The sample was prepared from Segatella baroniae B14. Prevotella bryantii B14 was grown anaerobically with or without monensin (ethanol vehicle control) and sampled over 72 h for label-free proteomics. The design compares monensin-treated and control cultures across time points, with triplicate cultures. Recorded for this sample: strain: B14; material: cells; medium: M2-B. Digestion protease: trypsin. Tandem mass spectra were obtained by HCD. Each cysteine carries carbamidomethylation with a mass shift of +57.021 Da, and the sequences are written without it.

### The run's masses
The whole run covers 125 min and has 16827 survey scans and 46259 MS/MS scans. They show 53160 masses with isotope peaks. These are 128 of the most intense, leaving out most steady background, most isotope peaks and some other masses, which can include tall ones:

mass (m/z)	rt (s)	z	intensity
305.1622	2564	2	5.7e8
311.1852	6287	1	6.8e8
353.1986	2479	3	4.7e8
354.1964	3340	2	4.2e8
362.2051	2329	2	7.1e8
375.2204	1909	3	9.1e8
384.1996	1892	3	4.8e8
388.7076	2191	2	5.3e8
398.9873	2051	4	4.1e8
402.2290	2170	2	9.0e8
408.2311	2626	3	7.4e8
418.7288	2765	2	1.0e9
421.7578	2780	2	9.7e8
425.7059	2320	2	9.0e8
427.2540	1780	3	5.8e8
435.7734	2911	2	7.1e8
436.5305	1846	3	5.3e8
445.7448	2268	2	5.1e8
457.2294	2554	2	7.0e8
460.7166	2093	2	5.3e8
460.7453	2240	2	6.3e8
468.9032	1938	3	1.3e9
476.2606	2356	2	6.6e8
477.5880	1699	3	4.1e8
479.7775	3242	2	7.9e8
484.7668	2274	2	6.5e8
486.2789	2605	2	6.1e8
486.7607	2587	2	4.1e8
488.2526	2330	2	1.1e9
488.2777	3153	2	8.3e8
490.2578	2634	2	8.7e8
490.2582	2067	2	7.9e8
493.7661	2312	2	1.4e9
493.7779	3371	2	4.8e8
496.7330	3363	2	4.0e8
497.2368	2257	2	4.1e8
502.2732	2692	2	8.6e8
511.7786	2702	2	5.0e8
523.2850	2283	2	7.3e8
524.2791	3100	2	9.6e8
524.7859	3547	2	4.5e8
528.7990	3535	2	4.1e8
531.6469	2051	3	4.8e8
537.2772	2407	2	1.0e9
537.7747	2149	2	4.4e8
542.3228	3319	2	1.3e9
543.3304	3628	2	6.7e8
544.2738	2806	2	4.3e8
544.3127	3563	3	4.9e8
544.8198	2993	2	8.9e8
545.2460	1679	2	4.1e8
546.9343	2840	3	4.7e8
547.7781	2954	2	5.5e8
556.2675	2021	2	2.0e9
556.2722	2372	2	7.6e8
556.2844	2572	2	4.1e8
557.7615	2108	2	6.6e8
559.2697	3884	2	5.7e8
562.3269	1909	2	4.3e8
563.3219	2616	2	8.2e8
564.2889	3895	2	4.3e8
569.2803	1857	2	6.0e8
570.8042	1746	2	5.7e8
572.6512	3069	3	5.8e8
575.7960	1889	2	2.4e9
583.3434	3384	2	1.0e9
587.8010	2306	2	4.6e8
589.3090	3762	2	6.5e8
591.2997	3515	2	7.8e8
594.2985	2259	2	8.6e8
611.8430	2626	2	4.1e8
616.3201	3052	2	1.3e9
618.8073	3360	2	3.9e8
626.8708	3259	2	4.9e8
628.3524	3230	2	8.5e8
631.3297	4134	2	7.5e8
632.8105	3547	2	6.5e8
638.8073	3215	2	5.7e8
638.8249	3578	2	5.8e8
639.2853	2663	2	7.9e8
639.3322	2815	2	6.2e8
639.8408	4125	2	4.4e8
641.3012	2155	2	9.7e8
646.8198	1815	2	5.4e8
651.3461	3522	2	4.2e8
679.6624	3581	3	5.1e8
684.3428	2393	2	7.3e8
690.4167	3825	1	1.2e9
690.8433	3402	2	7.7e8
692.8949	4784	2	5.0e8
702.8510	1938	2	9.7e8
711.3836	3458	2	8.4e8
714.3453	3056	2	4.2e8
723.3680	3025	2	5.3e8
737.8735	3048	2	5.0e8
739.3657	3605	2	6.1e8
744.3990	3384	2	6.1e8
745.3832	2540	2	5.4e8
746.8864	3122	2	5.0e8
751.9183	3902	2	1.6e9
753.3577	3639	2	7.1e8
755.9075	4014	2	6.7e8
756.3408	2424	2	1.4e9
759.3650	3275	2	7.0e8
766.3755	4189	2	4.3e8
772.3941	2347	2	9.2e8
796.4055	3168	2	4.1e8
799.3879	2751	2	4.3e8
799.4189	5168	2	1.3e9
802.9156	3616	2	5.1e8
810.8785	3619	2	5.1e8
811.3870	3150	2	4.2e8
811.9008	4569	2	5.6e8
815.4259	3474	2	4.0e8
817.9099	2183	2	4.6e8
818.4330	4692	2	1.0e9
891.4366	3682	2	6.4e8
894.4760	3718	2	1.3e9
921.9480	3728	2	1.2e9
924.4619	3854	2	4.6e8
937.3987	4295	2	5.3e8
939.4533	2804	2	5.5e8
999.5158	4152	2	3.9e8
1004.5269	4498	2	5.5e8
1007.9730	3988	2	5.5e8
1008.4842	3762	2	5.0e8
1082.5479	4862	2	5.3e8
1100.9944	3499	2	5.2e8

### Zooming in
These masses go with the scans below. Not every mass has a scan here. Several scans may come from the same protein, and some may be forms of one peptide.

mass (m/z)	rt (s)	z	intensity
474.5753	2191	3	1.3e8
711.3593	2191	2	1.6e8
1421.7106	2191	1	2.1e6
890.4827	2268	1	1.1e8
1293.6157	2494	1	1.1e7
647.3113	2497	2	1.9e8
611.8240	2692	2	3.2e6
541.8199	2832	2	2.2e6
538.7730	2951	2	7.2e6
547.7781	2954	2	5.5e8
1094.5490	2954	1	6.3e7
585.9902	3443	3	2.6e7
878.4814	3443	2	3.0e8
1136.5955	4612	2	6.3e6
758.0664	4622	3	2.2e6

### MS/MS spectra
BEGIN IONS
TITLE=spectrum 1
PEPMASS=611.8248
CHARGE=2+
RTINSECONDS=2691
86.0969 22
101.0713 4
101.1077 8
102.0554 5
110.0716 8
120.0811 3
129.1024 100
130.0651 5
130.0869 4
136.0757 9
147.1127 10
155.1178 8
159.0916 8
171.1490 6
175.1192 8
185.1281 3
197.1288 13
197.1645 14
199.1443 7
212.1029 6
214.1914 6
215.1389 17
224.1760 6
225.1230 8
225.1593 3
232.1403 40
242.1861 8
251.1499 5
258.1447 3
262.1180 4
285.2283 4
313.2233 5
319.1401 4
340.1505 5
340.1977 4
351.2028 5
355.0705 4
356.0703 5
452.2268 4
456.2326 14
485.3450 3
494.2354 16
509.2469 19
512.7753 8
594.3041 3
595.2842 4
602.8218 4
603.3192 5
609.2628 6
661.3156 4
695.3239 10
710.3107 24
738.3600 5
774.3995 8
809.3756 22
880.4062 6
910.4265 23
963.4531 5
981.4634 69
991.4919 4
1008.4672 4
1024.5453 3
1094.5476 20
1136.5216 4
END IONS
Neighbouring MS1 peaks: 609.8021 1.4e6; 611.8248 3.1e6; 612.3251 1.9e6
Call: KIATVTDFDGR (almost certain, 99%)
From: TonB-dependent receptor, plug (PBR_0363, D8DY14, Segatella baroniae)
Peak identities:
86.0969 → imm(L/I)
101.1077 → a(1)
120.0811 → imm(F)
175.1192 → y(1)
185.1281 → IA internal
214.1914 → a(2)
224.1760 → b(2)-18
225.1593 → b(2)-17
232.1403 → y(2)
242.1861 → b(2)
285.2283 → a(3)
313.2233 → b(3)
494.2354 → y(4)
602.8218 → p-18^2
603.3192 → p-18^2 isotope
609.2628 → y(5)
710.3107 → y(6)
809.3756 → y(7)
910.4265 → y(8)
963.4531 → y(9)-18
981.4634 → y(9)
1094.5476 → y(10)

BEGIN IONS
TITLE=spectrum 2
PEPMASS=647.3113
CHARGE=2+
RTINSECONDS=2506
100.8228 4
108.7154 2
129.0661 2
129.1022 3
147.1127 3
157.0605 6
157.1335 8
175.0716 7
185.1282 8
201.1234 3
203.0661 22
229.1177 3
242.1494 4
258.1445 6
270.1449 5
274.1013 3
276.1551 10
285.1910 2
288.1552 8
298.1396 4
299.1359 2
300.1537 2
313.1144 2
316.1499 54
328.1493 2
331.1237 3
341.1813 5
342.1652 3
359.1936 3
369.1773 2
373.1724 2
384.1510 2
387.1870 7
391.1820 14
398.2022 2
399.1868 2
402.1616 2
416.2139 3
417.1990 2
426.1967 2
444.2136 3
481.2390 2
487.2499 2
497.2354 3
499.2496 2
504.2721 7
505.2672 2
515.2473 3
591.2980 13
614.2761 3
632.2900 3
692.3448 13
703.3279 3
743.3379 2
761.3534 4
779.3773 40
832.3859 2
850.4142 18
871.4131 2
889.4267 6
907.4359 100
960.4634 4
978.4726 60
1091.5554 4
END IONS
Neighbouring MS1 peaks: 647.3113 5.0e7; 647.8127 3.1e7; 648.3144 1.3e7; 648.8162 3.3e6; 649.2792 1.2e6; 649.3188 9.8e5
Call: SDLAGASTSLDEK (almost certain, 99%)
From: TonB-dependent receptor, plug (PBR_0363, D8DY14, Segatella baroniae)
Peak identities:
129.0661 → AG internal
129.1022 → y(1)-18
147.1127 → y(1)
157.1335 → LA-28 internal
175.0716 → a(2)
185.1282 → LA internal
201.1234 → SL internal
203.0661 → b(2)
229.1177 → DL internal
242.1494 → LAG internal
258.1445 → y(2)-18
276.1551 → y(2)
288.1552 → a(3)
298.1396 → b(3)-18
300.1537 → DLA internal
316.1499 → b(3)
359.1936 → a(4)
369.1773 → b(4)-18
373.1724 → y(3)-18
387.1870 → b(4)
391.1820 → y(3)
417.1990 → y(8)-17^2
426.1967 → b(5)-18
487.2499 → a(6)
497.2354 → b(6)-18
515.2473 → b(6)
591.2980 → y(5)
692.3448 → y(6)
703.3279 → b(8)
779.3773 → y(7)
850.4142 → y(8)
889.4267 → y(9)-18
907.4359 → y(9)
960.4634 → y(10)-18
978.4726 → y(10)
1091.5554 → y(11)

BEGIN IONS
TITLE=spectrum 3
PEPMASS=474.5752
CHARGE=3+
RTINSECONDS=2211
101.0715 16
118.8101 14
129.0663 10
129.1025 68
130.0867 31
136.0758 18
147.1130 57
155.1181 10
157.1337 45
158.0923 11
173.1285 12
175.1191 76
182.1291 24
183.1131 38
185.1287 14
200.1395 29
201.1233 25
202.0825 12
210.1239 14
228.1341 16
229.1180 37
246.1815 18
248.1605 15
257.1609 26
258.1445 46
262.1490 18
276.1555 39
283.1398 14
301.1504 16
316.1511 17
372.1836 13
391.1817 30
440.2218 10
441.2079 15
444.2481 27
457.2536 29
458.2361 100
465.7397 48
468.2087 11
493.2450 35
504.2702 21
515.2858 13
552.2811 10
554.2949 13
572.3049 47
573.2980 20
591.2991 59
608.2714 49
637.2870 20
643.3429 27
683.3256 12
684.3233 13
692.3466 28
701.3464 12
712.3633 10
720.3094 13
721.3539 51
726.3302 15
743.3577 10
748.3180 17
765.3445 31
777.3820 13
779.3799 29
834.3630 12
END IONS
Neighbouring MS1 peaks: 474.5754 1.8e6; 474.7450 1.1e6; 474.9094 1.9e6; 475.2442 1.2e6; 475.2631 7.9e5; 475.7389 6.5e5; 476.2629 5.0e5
Against scan 2, the neutral mass is about 128.10 Da heavier. Shared peaks include that scan's y(1), y(2), y(3), y(5), y(6) and y(7). Shifted by that mass: scan 2's b(3) to 444.2481 (b(4) here), b(4) to 515.2858 (b(5) here), b(6) to 643.3429 (b(7) here).
Call: KSDLAGASTSLDEK (almost certain, 99%)
From: TonB-dependent receptor, plug (PBR_0363, D8DY14, Segatella baroniae)
Peak identities:
129.1025 → y(1)-18
130.0867 → y(1)-17
147.1130 → y(1)
258.1445 → b(5)^2
276.1555 → y(2)
316.1511 → SDL internal
391.1817 → y(3)
444.2481 → b(4)
504.2702 → y(4)
515.2858 → b(5)
554.2949 → b(6)-18
572.3049 → b(6)
591.2991 → y(5)
643.3429 → b(7)
692.3466 → y(6)
712.3633 → b(8)-18
779.3799 → y(7)

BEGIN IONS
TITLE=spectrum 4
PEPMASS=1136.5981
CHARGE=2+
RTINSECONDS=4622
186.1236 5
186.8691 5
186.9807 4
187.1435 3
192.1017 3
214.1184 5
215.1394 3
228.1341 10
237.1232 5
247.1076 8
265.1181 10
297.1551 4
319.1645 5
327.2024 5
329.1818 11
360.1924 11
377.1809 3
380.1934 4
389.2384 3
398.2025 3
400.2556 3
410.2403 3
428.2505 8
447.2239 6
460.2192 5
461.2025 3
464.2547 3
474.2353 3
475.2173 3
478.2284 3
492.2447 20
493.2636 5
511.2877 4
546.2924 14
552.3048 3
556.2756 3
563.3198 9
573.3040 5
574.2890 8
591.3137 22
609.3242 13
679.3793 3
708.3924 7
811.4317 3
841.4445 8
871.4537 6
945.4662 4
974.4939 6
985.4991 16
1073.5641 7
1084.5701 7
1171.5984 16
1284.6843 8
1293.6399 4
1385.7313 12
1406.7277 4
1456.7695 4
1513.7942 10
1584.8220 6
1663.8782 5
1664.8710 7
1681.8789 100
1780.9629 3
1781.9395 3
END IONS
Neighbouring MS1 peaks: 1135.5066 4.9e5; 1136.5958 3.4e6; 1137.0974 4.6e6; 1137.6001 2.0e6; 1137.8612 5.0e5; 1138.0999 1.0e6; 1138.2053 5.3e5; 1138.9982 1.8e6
Call: YTLNVPAGATLSVNYVGYIEK (almost certain, 99%)
From: TonB-dependent receptor, plug (PBR_0363, D8DY14, Segatella baroniae)
Peak identities:
186.1236 → NV-28 internal
187.1435 → TL-28 internal
214.1184 → NV internal
215.1394 → TL internal
228.1341 → LN internal
237.1232 → a(2)
247.1076 → b(2)-18
265.1181 → b(2)
297.1551 → PAGA internal
327.2024 → LNV internal
329.1818 → TLN internal
360.1924 → b(3)-18
377.1809 → VNY internal
389.2384 → y(3)
398.2025 → PAGAT internal
428.2505 → TLNV internal
474.2353 → b(4)-18
475.2173 → b(4)-17
492.2447 → b(4)
511.2877 → PAGATL internal
552.3048 → y(4)
563.3198 → a(5)
573.3040 → b(5)-18
574.2890 → b(5)-17
591.3137 → b(5)
609.3242 → y(5)
708.3924 → y(6)
841.4445 → y(16)^2
871.4537 → y(7)
985.4991 → y(8)
1084.5701 → y(9)
1171.5984 → y(10)
1284.6843 → y(11)
1385.7313 → y(12)
1456.7695 → y(13)
1513.7942 → y(14)
1584.8220 → y(15)
1663.8782 → b(16)
1664.8710 → b(16) isotope
1681.8789 → y(16)
1780.9629 → y(17)

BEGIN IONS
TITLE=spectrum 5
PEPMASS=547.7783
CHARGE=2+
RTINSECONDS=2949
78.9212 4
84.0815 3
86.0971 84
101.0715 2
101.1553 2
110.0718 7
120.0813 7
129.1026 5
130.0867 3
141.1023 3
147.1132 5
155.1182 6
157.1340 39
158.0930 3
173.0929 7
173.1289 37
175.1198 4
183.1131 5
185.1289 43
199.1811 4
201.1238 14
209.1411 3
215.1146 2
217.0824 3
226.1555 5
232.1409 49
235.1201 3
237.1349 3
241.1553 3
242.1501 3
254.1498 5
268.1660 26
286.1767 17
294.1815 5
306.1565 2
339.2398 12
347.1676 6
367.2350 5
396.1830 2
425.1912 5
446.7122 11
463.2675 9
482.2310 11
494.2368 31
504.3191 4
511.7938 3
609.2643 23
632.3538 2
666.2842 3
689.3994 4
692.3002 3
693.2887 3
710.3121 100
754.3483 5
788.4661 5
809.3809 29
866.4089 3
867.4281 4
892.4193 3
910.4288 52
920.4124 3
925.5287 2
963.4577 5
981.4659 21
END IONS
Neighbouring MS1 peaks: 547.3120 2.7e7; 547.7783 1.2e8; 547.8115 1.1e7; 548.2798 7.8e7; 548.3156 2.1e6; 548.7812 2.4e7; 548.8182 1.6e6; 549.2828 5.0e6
Compared with scan 1, the neutral mass is about 128.09 Da lighter. Shared peaks include that scan's y(1), y(2), y(4), y(5), y(6), y(7), y(8) and y(9). Moved by the same mass: that scan's b(3) to 185.1289 (b(2) here).
Call: IATVTDFDGR (almost certain, 99%)
From: TonB-dependent receptor, plug (PBR_0363, D8DY14, Segatella baroniae)
Peak identities:
86.0971 → imm(L/I)
120.0813 → imm(F)
157.1340 → a(2)
158.0930 → y(1)-17
173.0929 → AT internal
173.1289 → TV-28 internal
175.1198 → y(1)
183.1131 → TV-18 internal
185.1289 → b(2)
201.1238 → TV internal
215.1146 → y(2)-17
217.0824 → TD internal
232.1409 → y(2)
268.1660 → b(3)-18
286.1767 → b(3)
347.1676 → y(3)
367.2350 → b(4)-18
446.7122 → y(8)-18^2
482.2310 → y(9)-18^2
494.2368 → y(4)
609.2643 → y(5)
692.3002 → y(6)-18
693.2887 → y(6)-17
710.3121 → y(6)
809.3809 → y(7)
892.4193 → y(8)-18
910.4288 → y(8)
963.4577 → y(9)-18
981.4659 → y(9)
Probable second peptide in the scan: APHVNAPLFK, charge 2, m/z 547.31; its peaks: y(1) 147.1132, y(2) 294.1815, b(3) 306.1565, y(4) 504.3191, y(6) 689.3994, y(7) 788.4661, y(8) 925.5287

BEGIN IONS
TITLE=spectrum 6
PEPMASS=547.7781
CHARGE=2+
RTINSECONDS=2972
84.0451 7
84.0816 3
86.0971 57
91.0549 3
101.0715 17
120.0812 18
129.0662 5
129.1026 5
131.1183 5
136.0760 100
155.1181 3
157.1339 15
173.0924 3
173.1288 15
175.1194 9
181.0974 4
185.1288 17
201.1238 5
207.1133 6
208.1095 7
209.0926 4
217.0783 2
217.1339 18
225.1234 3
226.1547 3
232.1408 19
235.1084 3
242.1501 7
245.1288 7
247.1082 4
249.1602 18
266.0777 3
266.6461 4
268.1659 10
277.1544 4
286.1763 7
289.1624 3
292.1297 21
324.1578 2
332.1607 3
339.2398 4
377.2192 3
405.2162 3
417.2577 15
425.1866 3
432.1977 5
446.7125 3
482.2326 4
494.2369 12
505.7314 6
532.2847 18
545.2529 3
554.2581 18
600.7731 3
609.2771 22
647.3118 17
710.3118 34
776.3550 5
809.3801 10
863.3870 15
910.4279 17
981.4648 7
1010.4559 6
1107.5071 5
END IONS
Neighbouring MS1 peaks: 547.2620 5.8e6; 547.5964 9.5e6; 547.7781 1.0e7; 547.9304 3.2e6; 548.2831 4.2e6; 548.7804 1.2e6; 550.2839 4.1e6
Same precursor as scan 5 and at about the same time. Recurring here: that scan's b(3), y(1), y(2), y(4), y(6), y(7), y(8) and y(9).
Call: IATVTDFDGR (almost certain, 99%)
From: TonB-dependent receptor, plug (PBR_0363, D8DY14, Segatella baroniae)
Peak identities:
86.0971 → imm(L/I)
120.0812 → imm(F)
157.1339 → a(2)
175.1194 → y(1)
185.1288 → b(2)
232.1408 → y(2)
268.1659 → b(3)-18
286.1763 → b(3)
446.7125 → y(8)-18^2
482.2326 → y(9)-18^2
494.2369 → y(4)
710.3118 → y(6)
809.3801 → y(7)
910.4279 → y(8)
981.4648 → y(9)

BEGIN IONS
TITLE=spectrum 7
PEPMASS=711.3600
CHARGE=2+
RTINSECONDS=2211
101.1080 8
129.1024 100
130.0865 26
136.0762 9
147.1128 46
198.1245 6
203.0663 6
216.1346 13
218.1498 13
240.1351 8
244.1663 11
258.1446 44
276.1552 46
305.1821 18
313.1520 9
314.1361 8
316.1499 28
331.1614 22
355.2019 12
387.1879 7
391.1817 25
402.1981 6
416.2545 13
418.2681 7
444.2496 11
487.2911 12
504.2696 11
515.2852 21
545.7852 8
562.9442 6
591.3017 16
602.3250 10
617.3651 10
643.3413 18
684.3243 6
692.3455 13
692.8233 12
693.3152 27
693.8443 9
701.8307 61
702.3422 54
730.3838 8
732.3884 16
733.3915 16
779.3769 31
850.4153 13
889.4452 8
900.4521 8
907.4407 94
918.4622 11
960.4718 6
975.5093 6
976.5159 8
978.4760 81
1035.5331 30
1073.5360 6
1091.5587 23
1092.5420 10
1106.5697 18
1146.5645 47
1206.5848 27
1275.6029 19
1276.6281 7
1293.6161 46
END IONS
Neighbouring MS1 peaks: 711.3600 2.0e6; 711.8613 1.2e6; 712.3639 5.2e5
Same neutral mass as scan 3, at another charge and at about the same time. Shared peaks include scan 3's b(7), y(1), y(2), y(3), y(4), y(5), y(6) and y(7).
Call: KSDLAGASTSLDEK (almost certain, 99%)
From: TonB-dependent receptor, plug (PBR_0363, D8DY14, Segatella baroniae)
Peak identities:
101.1080 → a(1)
129.1024 → y(1)-18
130.0865 → y(1)-17
147.1128 → y(1)
198.1245 → b(2)-18
203.0663 → SD internal
216.1346 → b(2)
258.1446 → y(2)-18
276.1552 → y(2)
313.1520 → b(3)-18
314.1361 → b(3)-17
316.1499 → SDL internal
331.1614 → b(3)
387.1879 → SDLA internal
391.1817 → y(3)
444.2496 → b(4)
487.2911 → a(5)
504.2696 → y(4)
515.2852 → b(5)
591.3017 → y(5)
643.3413 → b(7)
692.3455 → y(6)
779.3769 → y(7)
850.4153 → y(8)
900.4521 → b(10)-18
907.4407 → y(9)
918.4622 → b(10)
960.4718 → y(10)-18
978.4760 → y(10)
1091.5587 → y(11)
1146.5645 → b(12)
1206.5848 → y(12)
1275.6029 → b(13)
1293.6161 → y(13)

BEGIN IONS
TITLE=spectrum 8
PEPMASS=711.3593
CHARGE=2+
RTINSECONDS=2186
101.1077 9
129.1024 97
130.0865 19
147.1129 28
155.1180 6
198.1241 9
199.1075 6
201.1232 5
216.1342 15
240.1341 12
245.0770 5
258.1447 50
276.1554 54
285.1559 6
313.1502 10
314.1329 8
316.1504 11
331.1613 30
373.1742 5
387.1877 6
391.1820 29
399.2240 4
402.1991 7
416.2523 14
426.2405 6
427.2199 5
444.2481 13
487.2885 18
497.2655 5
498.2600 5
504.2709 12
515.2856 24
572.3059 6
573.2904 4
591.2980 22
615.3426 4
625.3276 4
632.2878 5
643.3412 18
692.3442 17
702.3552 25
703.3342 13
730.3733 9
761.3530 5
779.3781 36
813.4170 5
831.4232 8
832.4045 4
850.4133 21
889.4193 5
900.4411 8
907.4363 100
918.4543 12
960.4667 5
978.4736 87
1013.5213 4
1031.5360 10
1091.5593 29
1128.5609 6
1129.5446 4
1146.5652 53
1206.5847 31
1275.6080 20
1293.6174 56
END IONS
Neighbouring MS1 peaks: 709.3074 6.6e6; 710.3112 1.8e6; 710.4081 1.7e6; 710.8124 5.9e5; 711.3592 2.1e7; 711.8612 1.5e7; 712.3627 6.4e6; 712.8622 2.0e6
The same neutral mass as scan 3, at another charge and at about the same time. Recurring here: that scan's b(7), y(1), y(2), y(3), y(4), y(5), y(6) and y(7).
Call: KSDLAGASTSLDEK (almost certain, 99%)
From: TonB-dependent receptor, plug (PBR_0363, D8DY14, Segatella baroniae)
Peak identities:
101.1077 → a(1)
129.1024 → y(1)-18
130.0865 → y(1)-17
147.1129 → y(1)
198.1241 → b(2)-18
199.1075 → b(2)-17
201.1232 → SL internal
216.1342 → b(2)
245.0770 → DE internal
258.1447 → y(2)-18
276.1554 → y(2)
313.1502 → b(3)-18
314.1329 → b(3)-17
316.1504 → SDL internal
331.1613 → b(3)
373.1742 → y(3)-18
387.1877 → SDLA internal
391.1820 → y(3)
416.2523 → a(4)
427.2199 → b(4)-17
444.2481 → b(4)
487.2885 → a(5)
498.2600 → b(5)-17
504.2709 → y(4)
515.2856 → b(5)
572.3059 → b(6)
573.2904 → y(5)-18
591.2980 → y(5)
615.3426 → a(7)
625.3276 → b(7)-18
643.3412 → b(7)
692.3442 → y(6)
702.3552 → p-18^2
730.3733 → b(8)
779.3781 → y(7)
813.4170 → b(9)-18
831.4232 → b(9)
832.4045 → y(8)-18
850.4133 → y(8)
889.4193 → y(9)-18
900.4411 → b(10)-18
907.4363 → y(9)
918.4543 → b(10)
960.4667 → y(10)-18
978.4736 → y(10)
1013.5213 → b(11)-18
1031.5360 → b(11)
1091.5593 → y(11)
1128.5609 → b(12)-18
1129.5446 → b(12)-17
1146.5652 → b(12)
1206.5847 → y(12)
1275.6080 → b(13)
1293.6174 → y(13)

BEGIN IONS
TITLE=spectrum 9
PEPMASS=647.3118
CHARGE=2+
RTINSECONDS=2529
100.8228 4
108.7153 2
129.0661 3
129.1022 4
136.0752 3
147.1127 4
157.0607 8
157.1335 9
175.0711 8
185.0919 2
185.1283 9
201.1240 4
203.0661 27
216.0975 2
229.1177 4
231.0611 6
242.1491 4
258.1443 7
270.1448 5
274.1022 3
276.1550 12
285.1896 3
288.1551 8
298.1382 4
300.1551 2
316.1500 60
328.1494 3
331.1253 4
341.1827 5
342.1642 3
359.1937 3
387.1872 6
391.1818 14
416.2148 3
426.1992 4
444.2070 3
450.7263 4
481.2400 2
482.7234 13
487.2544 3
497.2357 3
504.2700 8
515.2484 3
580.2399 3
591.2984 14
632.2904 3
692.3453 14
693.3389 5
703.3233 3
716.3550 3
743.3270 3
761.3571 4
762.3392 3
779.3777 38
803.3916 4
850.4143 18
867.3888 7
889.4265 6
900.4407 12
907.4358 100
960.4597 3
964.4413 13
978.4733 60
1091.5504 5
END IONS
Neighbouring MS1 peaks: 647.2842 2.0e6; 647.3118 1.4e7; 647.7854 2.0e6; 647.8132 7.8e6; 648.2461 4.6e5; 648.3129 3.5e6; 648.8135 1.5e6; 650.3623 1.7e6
Same precursor as scan 2 and at about the same time. The peaks in common include that scan's y(3), y(5), y(6), y(7), y(8), y(9), y(10) and y(11).
Call: SDLAGASTSLDEK (almost certain, 99%)
From: TonB-dependent receptor, plug (PBR_0363, D8DY14, Segatella baroniae)
Peak identities:
129.0661 → AG internal
129.1022 → y(1)-18
147.1127 → y(1)
157.1335 → LA-28 internal
175.0711 → a(2)
185.1283 → LA internal
201.1240 → SL internal
203.0661 → b(2)
216.0975 → GAS internal
229.1177 → DL internal
242.1491 → LAG internal
258.1443 → y(2)-18
276.1550 → y(2)
288.1551 → a(3)
298.1382 → b(3)-18
300.1551 → DLA internal
316.1500 → b(3)
359.1937 → a(4)
387.1872 → b(4)
391.1818 → y(3)
416.2148 → a(5)
426.1992 → b(5)-18
444.2070 → b(5)
487.2544 → a(6)
497.2357 → b(6)-18
504.2700 → y(4)
515.2484 → b(6)
591.2984 → y(5)
692.3453 → y(6)
703.3233 → b(8)
779.3777 → y(7)
850.4143 → y(8)
889.4265 → y(9)-18
907.4358 → y(9)
960.4597 → y(10)-18
978.4733 → y(10)
1091.5504 → y(11)

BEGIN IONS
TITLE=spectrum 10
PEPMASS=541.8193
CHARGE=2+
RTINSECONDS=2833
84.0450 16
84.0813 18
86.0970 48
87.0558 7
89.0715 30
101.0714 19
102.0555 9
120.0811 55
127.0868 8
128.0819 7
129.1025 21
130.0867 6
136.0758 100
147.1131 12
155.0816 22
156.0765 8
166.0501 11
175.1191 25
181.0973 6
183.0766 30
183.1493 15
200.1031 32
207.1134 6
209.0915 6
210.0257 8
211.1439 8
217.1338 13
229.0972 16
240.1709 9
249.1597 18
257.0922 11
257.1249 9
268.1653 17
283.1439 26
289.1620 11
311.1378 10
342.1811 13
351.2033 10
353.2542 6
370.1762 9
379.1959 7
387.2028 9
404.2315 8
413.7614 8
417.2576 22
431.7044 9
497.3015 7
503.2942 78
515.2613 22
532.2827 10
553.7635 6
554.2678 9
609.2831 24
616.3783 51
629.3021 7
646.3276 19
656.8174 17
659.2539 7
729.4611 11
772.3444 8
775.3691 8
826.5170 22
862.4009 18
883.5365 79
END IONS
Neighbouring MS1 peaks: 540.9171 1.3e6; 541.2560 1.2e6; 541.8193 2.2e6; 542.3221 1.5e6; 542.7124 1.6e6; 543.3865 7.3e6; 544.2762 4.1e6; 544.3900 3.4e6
Call: AQGPIIGATVR (almost certain, 99%)
From: TonB-dependent receptor, plug (PBR_0363, D8DY14, Segatella baroniae)
Peak identities:
84.0450 → imm(Q-17)
86.0970 → imm(L/I)
101.0714 → imm(Q)
175.1191 → y(1)
183.0766 → b(2)-17
200.1031 → b(2)
257.1249 → b(3)
268.1653 → GPI internal
413.7614 → y(8)^2
497.3015 → y(10)-18^2
503.2942 → y(5)
616.3783 → y(6)
729.4611 → y(7)
826.5170 → y(8)
883.5365 → y(9)

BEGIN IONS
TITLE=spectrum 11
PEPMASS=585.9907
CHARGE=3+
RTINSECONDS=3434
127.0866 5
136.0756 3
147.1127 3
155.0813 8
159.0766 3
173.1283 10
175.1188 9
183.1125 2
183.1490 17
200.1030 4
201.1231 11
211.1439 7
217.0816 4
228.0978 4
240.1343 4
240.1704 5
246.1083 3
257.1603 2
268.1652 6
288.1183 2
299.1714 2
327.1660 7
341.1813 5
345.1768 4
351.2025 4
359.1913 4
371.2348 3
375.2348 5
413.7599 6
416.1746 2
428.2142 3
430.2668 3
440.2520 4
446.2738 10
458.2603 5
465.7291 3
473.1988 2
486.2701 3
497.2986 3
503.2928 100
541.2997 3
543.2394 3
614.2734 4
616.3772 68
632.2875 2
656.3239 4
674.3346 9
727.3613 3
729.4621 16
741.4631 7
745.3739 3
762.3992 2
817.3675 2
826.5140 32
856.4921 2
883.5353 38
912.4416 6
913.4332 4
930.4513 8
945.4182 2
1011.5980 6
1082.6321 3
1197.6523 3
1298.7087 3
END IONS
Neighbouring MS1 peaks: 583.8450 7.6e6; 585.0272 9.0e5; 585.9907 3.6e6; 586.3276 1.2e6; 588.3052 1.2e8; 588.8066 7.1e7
Against scan 10, the neutral mass is about 673.33 Da heavier. Recurring here: that scan's y(1), y(5), y(6), y(7), y(8), y(8)^2 and y(9). Moved by the same mass: scan 10's b(3) to 930.4513 (b(10) here).
Call: ISGTVTDAQGPIIGATVR (almost certain, 99%)
From: TonB-dependent receptor, plug (PBR_0363, D8DY14, Segatella baroniae)
Peak identities:
127.0866 → GP-28 internal
155.0813 → GP internal
159.0766 → GT internal
173.1283 → a(2)
175.1188 → y(1)
183.1125 → b(2)-18
183.1490 → PI-28 internal
200.1030 → AQ internal
201.1231 → b(2)
211.1439 → PI internal
217.0816 → TD internal
228.0978 → SGT-18 internal
240.1343 → b(3)-18
246.1083 → SGT internal
257.1603 → y(2)-17
268.1652 → GPI internal
288.1183 → TDA internal
341.1813 → b(4)-18
345.1768 → SGTV internal
359.1913 → b(4)
375.2348 → y(3)
413.7599 → y(8)^2
416.1746 → TDAQ internal
430.2668 → a(5)
440.2520 → b(5)-18
446.2738 → y(4)
458.2603 → b(5)
486.2701 → y(5)-17
497.2986 → y(10)-18^2
503.2928 → y(5)
541.2997 → b(6)-18
616.3772 → y(6)
656.3239 → b(7)-18
674.3346 → b(7)
727.3613 → b(8)-18
729.4621 → y(7)
745.3739 → b(8)
826.5140 → y(8)
883.5353 → y(9)
912.4416 → b(10)-18
913.4332 → b(10)-17
930.4513 → b(10)
1011.5980 → y(10)
1082.6321 → y(11)
1197.6523 → y(12)
1298.7087 → y(13)

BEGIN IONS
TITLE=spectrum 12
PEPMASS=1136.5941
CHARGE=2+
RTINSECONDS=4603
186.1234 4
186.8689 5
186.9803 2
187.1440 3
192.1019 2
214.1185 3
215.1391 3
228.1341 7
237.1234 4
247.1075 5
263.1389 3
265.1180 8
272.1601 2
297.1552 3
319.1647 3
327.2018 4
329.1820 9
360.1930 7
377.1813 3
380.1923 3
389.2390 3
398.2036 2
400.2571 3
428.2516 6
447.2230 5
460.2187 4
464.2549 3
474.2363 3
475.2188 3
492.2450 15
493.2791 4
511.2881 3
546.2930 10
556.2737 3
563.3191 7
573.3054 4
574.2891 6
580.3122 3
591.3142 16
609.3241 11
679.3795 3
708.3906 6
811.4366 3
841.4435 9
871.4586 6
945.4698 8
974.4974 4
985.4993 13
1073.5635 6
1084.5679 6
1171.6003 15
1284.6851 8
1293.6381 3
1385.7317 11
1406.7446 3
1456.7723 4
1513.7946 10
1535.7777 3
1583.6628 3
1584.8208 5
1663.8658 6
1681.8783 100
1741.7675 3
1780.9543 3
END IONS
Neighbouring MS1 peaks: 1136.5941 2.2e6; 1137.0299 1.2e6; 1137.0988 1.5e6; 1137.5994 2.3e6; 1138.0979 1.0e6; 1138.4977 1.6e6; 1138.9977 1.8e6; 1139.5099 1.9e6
Same precursor as scan 4 and at about the same time. Recurring here: scan 4's y(11), y(12), y(13), y(14), y(15), y(16), y(16)^2 and y(17).
Call: YTLNVPAGATLSVNYVGYIEK (almost certain, 99%)
From: TonB-dependent receptor, plug (PBR_0363, D8DY14, Segatella baroniae)
Peak identities:
186.1234 → NV-28 internal
187.1440 → TL-28 internal
214.1185 → NV internal
215.1391 → TL internal
228.1341 → LN internal
237.1234 → a(2)
247.1075 → b(2)-18
263.1389 → YV internal
265.1180 → b(2)
297.1552 → PAGA internal
327.2018 → LNV internal
329.1820 → TLN internal
360.1930 → b(3)-18
377.1813 → VNY internal
389.2390 → y(3)
398.2036 → PAGAT internal
428.2516 → TLNV internal
474.2363 → b(4)-18
475.2188 → b(4)-17
492.2450 → b(4)
511.2881 → PAGATL internal
563.3191 → a(5)
573.3054 → b(5)-18
574.2891 → b(5)-17
591.3142 → b(5)
609.3241 → y(5)
708.3906 → y(6)
841.4435 → y(16)^2
871.4586 → y(7)
985.4993 → y(8)
1084.5679 → y(9)
1171.6003 → y(10)
1284.6851 → y(11)
1385.7317 → y(12)
1456.7723 → y(13)
1513.7946 → y(14)
1584.8208 → y(15)
1663.8658 → b(16)
1681.8783 → y(16)
1780.9543 → y(17)

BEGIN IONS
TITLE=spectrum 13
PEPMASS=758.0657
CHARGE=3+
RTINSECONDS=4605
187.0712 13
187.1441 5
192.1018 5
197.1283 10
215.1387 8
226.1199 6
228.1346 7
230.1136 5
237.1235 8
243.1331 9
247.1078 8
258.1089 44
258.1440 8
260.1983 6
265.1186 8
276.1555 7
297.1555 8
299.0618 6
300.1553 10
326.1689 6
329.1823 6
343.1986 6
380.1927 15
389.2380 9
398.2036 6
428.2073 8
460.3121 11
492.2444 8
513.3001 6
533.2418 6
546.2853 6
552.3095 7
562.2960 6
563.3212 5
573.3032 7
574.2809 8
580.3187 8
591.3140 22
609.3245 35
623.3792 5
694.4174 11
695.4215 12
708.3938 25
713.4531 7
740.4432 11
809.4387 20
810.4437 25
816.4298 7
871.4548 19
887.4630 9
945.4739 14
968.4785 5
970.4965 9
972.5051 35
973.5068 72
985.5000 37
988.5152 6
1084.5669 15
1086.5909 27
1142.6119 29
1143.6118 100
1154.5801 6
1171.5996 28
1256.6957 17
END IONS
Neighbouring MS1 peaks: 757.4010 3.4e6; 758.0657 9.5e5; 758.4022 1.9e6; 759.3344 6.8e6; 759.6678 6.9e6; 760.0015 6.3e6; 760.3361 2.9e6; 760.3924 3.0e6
Same neutral mass as scan 12, in a different charge state and at about the same time. Recurring here: that scan's b(5), y(3), y(5), y(6), y(7), y(8), y(9) and y(10).
Call: YTLNVPAGATLSVNYVGYIEK (almost certain, 99%)
From: TonB-dependent receptor, plug (PBR_0363, D8DY14, Segatella baroniae)
Peak identities:
226.1199 → PAG internal
230.1136 → GAT internal
237.1235 → a(2)
247.1078 → b(2)-18
258.1440 → y(2)-18
265.1186 → b(2)
276.1555 → y(2)
297.1555 → PAGA internal
329.1823 → TLN internal
343.1986 → GATL internal
389.2380 → y(3)
398.2036 → PAGAT internal
492.2444 → b(4)
563.3212 → a(5)
573.3032 → b(5)-18
591.3140 → b(5)
609.3245 → y(5)
708.3938 → y(6)
816.4298 → b(8)
871.4548 → y(7)
887.4630 → b(9)
968.4785 → y(8)-17
970.4965 → b(10)-18
985.5000 → y(8)
988.5152 → b(10)
1084.5669 → y(9)
1154.5801 → y(10)-17
1171.5996 → y(10)
Probable second peptide in the scan: AGELGLYDAYSLIK, charge 2, m/z 756.90; its peaks: b(3) 258.1089, y(2) 260.1983, y(4) 460.3121, y(5) 623.3792, y(6) 694.4174, y(7) 809.4387, y(8) 972.5051, y(10) 1142.6119

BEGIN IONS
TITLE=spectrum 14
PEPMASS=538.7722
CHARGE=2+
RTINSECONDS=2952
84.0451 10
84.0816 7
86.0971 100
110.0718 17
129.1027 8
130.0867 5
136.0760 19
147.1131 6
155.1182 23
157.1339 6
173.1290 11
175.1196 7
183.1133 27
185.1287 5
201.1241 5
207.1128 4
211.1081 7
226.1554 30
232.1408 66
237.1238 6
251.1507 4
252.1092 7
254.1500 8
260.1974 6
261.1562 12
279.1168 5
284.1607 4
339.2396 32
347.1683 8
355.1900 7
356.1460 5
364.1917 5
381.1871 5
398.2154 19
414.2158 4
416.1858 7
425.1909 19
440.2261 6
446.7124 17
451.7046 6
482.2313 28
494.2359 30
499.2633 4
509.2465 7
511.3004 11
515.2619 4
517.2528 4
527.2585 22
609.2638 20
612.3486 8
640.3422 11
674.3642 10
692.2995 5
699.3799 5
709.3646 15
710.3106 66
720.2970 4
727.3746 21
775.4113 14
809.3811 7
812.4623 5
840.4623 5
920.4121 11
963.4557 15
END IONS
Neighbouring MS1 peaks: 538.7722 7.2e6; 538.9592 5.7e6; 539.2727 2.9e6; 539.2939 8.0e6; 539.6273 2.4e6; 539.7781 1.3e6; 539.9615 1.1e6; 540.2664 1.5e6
Relative to scan 6, the neutral mass is about 18.01 Da lighter. Shared peaks include that scan's b(2), y(1), y(2), y(4), y(6) and y(7). Moved by the same mass: scan 6's y(9) to 963.4557.
Call: IAT[-18.0106]VTDFDGR (highly likely, 90%)
From: TonB-dependent receptor, plug (PBR_0363, D8DY14, Segatella baroniae)
Peak identities:
86.0971 → imm(L/I)
155.1182 → T[-18.0106]V-28 internal
157.1339 → a(2)
173.1290 → VT-28 internal
175.1196 → y(1)
183.1133 → T[-18.0106]V internal
185.1287 → b(2)
201.1241 → VT internal
232.1408 → y(2)
254.1500 → AT[-18.0106]V internal
284.1607 → T[-18.0106]VT internal
347.1683 → y(3)
446.7124 → y(8)^2
482.2313 → y(9)^2
494.2359 → y(4)
609.2638 → y(5)
692.2995 → y(6)-18
710.3106 → y(6)
809.3811 → y(7)
963.4557 → y(9)

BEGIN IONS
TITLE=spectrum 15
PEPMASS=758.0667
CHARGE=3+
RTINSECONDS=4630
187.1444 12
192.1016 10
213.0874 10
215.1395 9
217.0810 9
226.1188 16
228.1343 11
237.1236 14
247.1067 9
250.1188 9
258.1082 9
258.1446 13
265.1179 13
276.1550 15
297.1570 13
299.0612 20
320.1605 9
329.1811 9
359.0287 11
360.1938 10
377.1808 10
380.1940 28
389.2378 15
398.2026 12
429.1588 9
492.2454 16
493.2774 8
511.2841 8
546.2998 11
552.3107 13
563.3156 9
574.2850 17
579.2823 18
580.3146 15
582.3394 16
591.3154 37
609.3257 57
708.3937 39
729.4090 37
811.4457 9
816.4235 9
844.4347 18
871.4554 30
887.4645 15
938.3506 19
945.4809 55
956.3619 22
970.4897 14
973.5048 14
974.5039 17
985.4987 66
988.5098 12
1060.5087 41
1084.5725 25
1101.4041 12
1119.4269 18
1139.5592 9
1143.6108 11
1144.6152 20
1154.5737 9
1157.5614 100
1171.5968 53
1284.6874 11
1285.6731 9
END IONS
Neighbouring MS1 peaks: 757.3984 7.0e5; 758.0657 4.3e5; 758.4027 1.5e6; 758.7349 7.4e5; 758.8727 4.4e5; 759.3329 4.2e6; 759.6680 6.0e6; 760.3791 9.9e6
Same precursor as scan 13 and at about the same time. Shared peaks include scan 13's y(2), y(3), y(5), y(6), y(7), y(8), y(9) and y(10).
Call: YTLNVPAGATLSVNYVGYIEK (almost certain, 99%)
From: TonB-dependent receptor, plug (PBR_0363, D8DY14, Segatella baroniae)
Peak identities:
187.1444 → TL-28 internal
215.1395 → TL internal
226.1188 → PAG internal
228.1343 → LN internal
237.1236 → a(2)
247.1067 → b(2)-18
258.1446 → y(2)-18
265.1179 → b(2)
276.1550 → y(2)
297.1570 → PAGA internal
320.1605 → YVG internal
329.1811 → TLN internal
360.1938 → b(3)-18
377.1808 → VNY internal
389.2378 → y(3)
398.2026 → PAGAT internal
492.2454 → b(4)
511.2841 → PAGATL internal
552.3107 → y(4)
563.3156 → a(5)
574.2850 → b(5)-17
591.3154 → b(5)
609.3257 → y(5)
708.3937 → y(6)
816.4235 → b(8)
871.4554 → y(7)
887.4645 → b(9)
970.4897 → b(10)-18
985.4987 → y(8)
988.5098 → b(10)
1084.5725 → y(9)
1154.5737 → y(10)-17
1171.5968 → y(10)
1284.6874 → y(11)

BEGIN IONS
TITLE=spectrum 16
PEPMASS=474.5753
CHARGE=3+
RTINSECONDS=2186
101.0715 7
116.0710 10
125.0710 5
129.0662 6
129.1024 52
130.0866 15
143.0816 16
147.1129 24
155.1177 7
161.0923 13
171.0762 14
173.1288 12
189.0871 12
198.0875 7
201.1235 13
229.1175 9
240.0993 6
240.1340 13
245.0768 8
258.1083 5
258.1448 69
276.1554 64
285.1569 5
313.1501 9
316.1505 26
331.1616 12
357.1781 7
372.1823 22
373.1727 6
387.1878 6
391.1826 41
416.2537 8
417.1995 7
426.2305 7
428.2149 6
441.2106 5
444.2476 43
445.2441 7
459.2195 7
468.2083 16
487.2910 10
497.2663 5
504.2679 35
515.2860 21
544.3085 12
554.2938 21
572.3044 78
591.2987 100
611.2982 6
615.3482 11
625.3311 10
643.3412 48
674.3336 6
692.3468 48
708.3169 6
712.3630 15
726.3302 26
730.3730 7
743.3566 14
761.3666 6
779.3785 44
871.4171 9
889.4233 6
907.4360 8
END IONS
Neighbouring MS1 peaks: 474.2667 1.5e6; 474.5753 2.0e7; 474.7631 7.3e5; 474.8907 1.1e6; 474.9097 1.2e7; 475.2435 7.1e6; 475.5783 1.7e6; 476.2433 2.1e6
Same neutral mass as scan 8, at another charge and at about the same time. Recurring here: scan 8's y(1), y(2), y(3), y(4), y(5), y(6), y(7) and y(9).
Call: KSDLAGASTSLDEK (almost certain, 99%)
From: TonB-dependent receptor, plug (PBR_0363, D8DY14, Segatella baroniae)
Peak identities:
101.0715 → AG-28 internal
129.0662 → AG internal
129.1024 → y(1)-18
130.0866 → y(1)-17
147.1129 → y(1)
161.0923 → ST-28 internal
171.0762 → ST-18 internal
173.1288 → SL-28 internal
189.0871 → ST internal
201.1235 → SL internal
229.1175 → DL internal
245.0768 → DE internal
258.1448 → b(5)^2
276.1554 → y(2)
313.1501 → b(3)-18
316.1505 → SDL internal
331.1616 → b(3)
357.1781 → b(8)-17^2
373.1727 → y(3)-18
387.1878 → SDLA internal
391.1826 → y(3)
416.2537 → a(4)
417.1995 → y(8)-17^2
426.2305 → b(4)-18
444.2476 → b(4)
487.2910 → a(5)
504.2679 → y(4)
515.2860 → b(5)
544.3085 → a(6)
554.2938 → b(6)-18
572.3044 → b(6)
591.2987 → y(5)
615.3482 → a(7)
625.3311 → b(7)-18
643.3412 → b(7)
674.3336 → y(6)-18
692.3468 → y(6)
712.3630 → b(8)-18
730.3730 → b(8)
761.3666 → y(7)-18
779.3785 → y(7)
889.4233 → y(9)-18
907.4360 → y(9)

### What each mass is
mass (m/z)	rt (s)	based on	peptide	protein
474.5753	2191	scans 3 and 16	KSDLAGASTSLDEK	TonB-dependent receptor, plug (D8DY14)
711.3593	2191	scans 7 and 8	KSDLAGASTSLDEK	TonB-dependent receptor, plug (D8DY14)
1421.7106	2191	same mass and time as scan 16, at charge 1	KSDLAGASTSLDEK	TonB-dependent receptor, plug (D8DY14)
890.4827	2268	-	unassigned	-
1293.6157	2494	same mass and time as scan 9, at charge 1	SDLAGASTSLDEK	TonB-dependent receptor, plug (D8DY14)
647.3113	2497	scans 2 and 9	SDLAGASTSLDEK	TonB-dependent receptor, plug (D8DY14)
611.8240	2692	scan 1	KIATVTDFDGR	TonB-dependent receptor, plug (D8DY14)
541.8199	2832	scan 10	AQGPIIGATVR	TonB-dependent receptor, plug (D8DY14)
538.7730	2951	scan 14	IAT[-18.0106]VTDFDGR	TonB-dependent receptor, plug (D8DY14)
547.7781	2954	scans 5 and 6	IATVTDFDGR	TonB-dependent receptor, plug (D8DY14)
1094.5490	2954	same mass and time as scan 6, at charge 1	IATVTDFDGR	TonB-dependent receptor, plug (D8DY14)
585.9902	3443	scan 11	ISGTVTDAQGPIIGATVR	TonB-dependent receptor, plug (D8DY14)
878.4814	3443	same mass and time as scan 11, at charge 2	ISGTVTDAQGPIIGATVR	TonB-dependent receptor, plug (D8DY14)
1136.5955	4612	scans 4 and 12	YTLNVPAGATLSVNYVGYIEK	TonB-dependent receptor, plug (D8DY14)
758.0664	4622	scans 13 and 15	YTLNVPAGATLSVNYVGYIEK	TonB-dependent receptor, plug (D8DY14)

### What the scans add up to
- Scans 1, 2, 3, 4, 5, 6, 7, 8, 9, 10, 11, 12, 13, 14, 15 and 16: 7 peptides of TonB-dependent receptor, plug (PBR_0363, D8DY14, Segatella baroniae). These scans cover residues 34-51, 56-87 and 121-134 of its 1084 residues.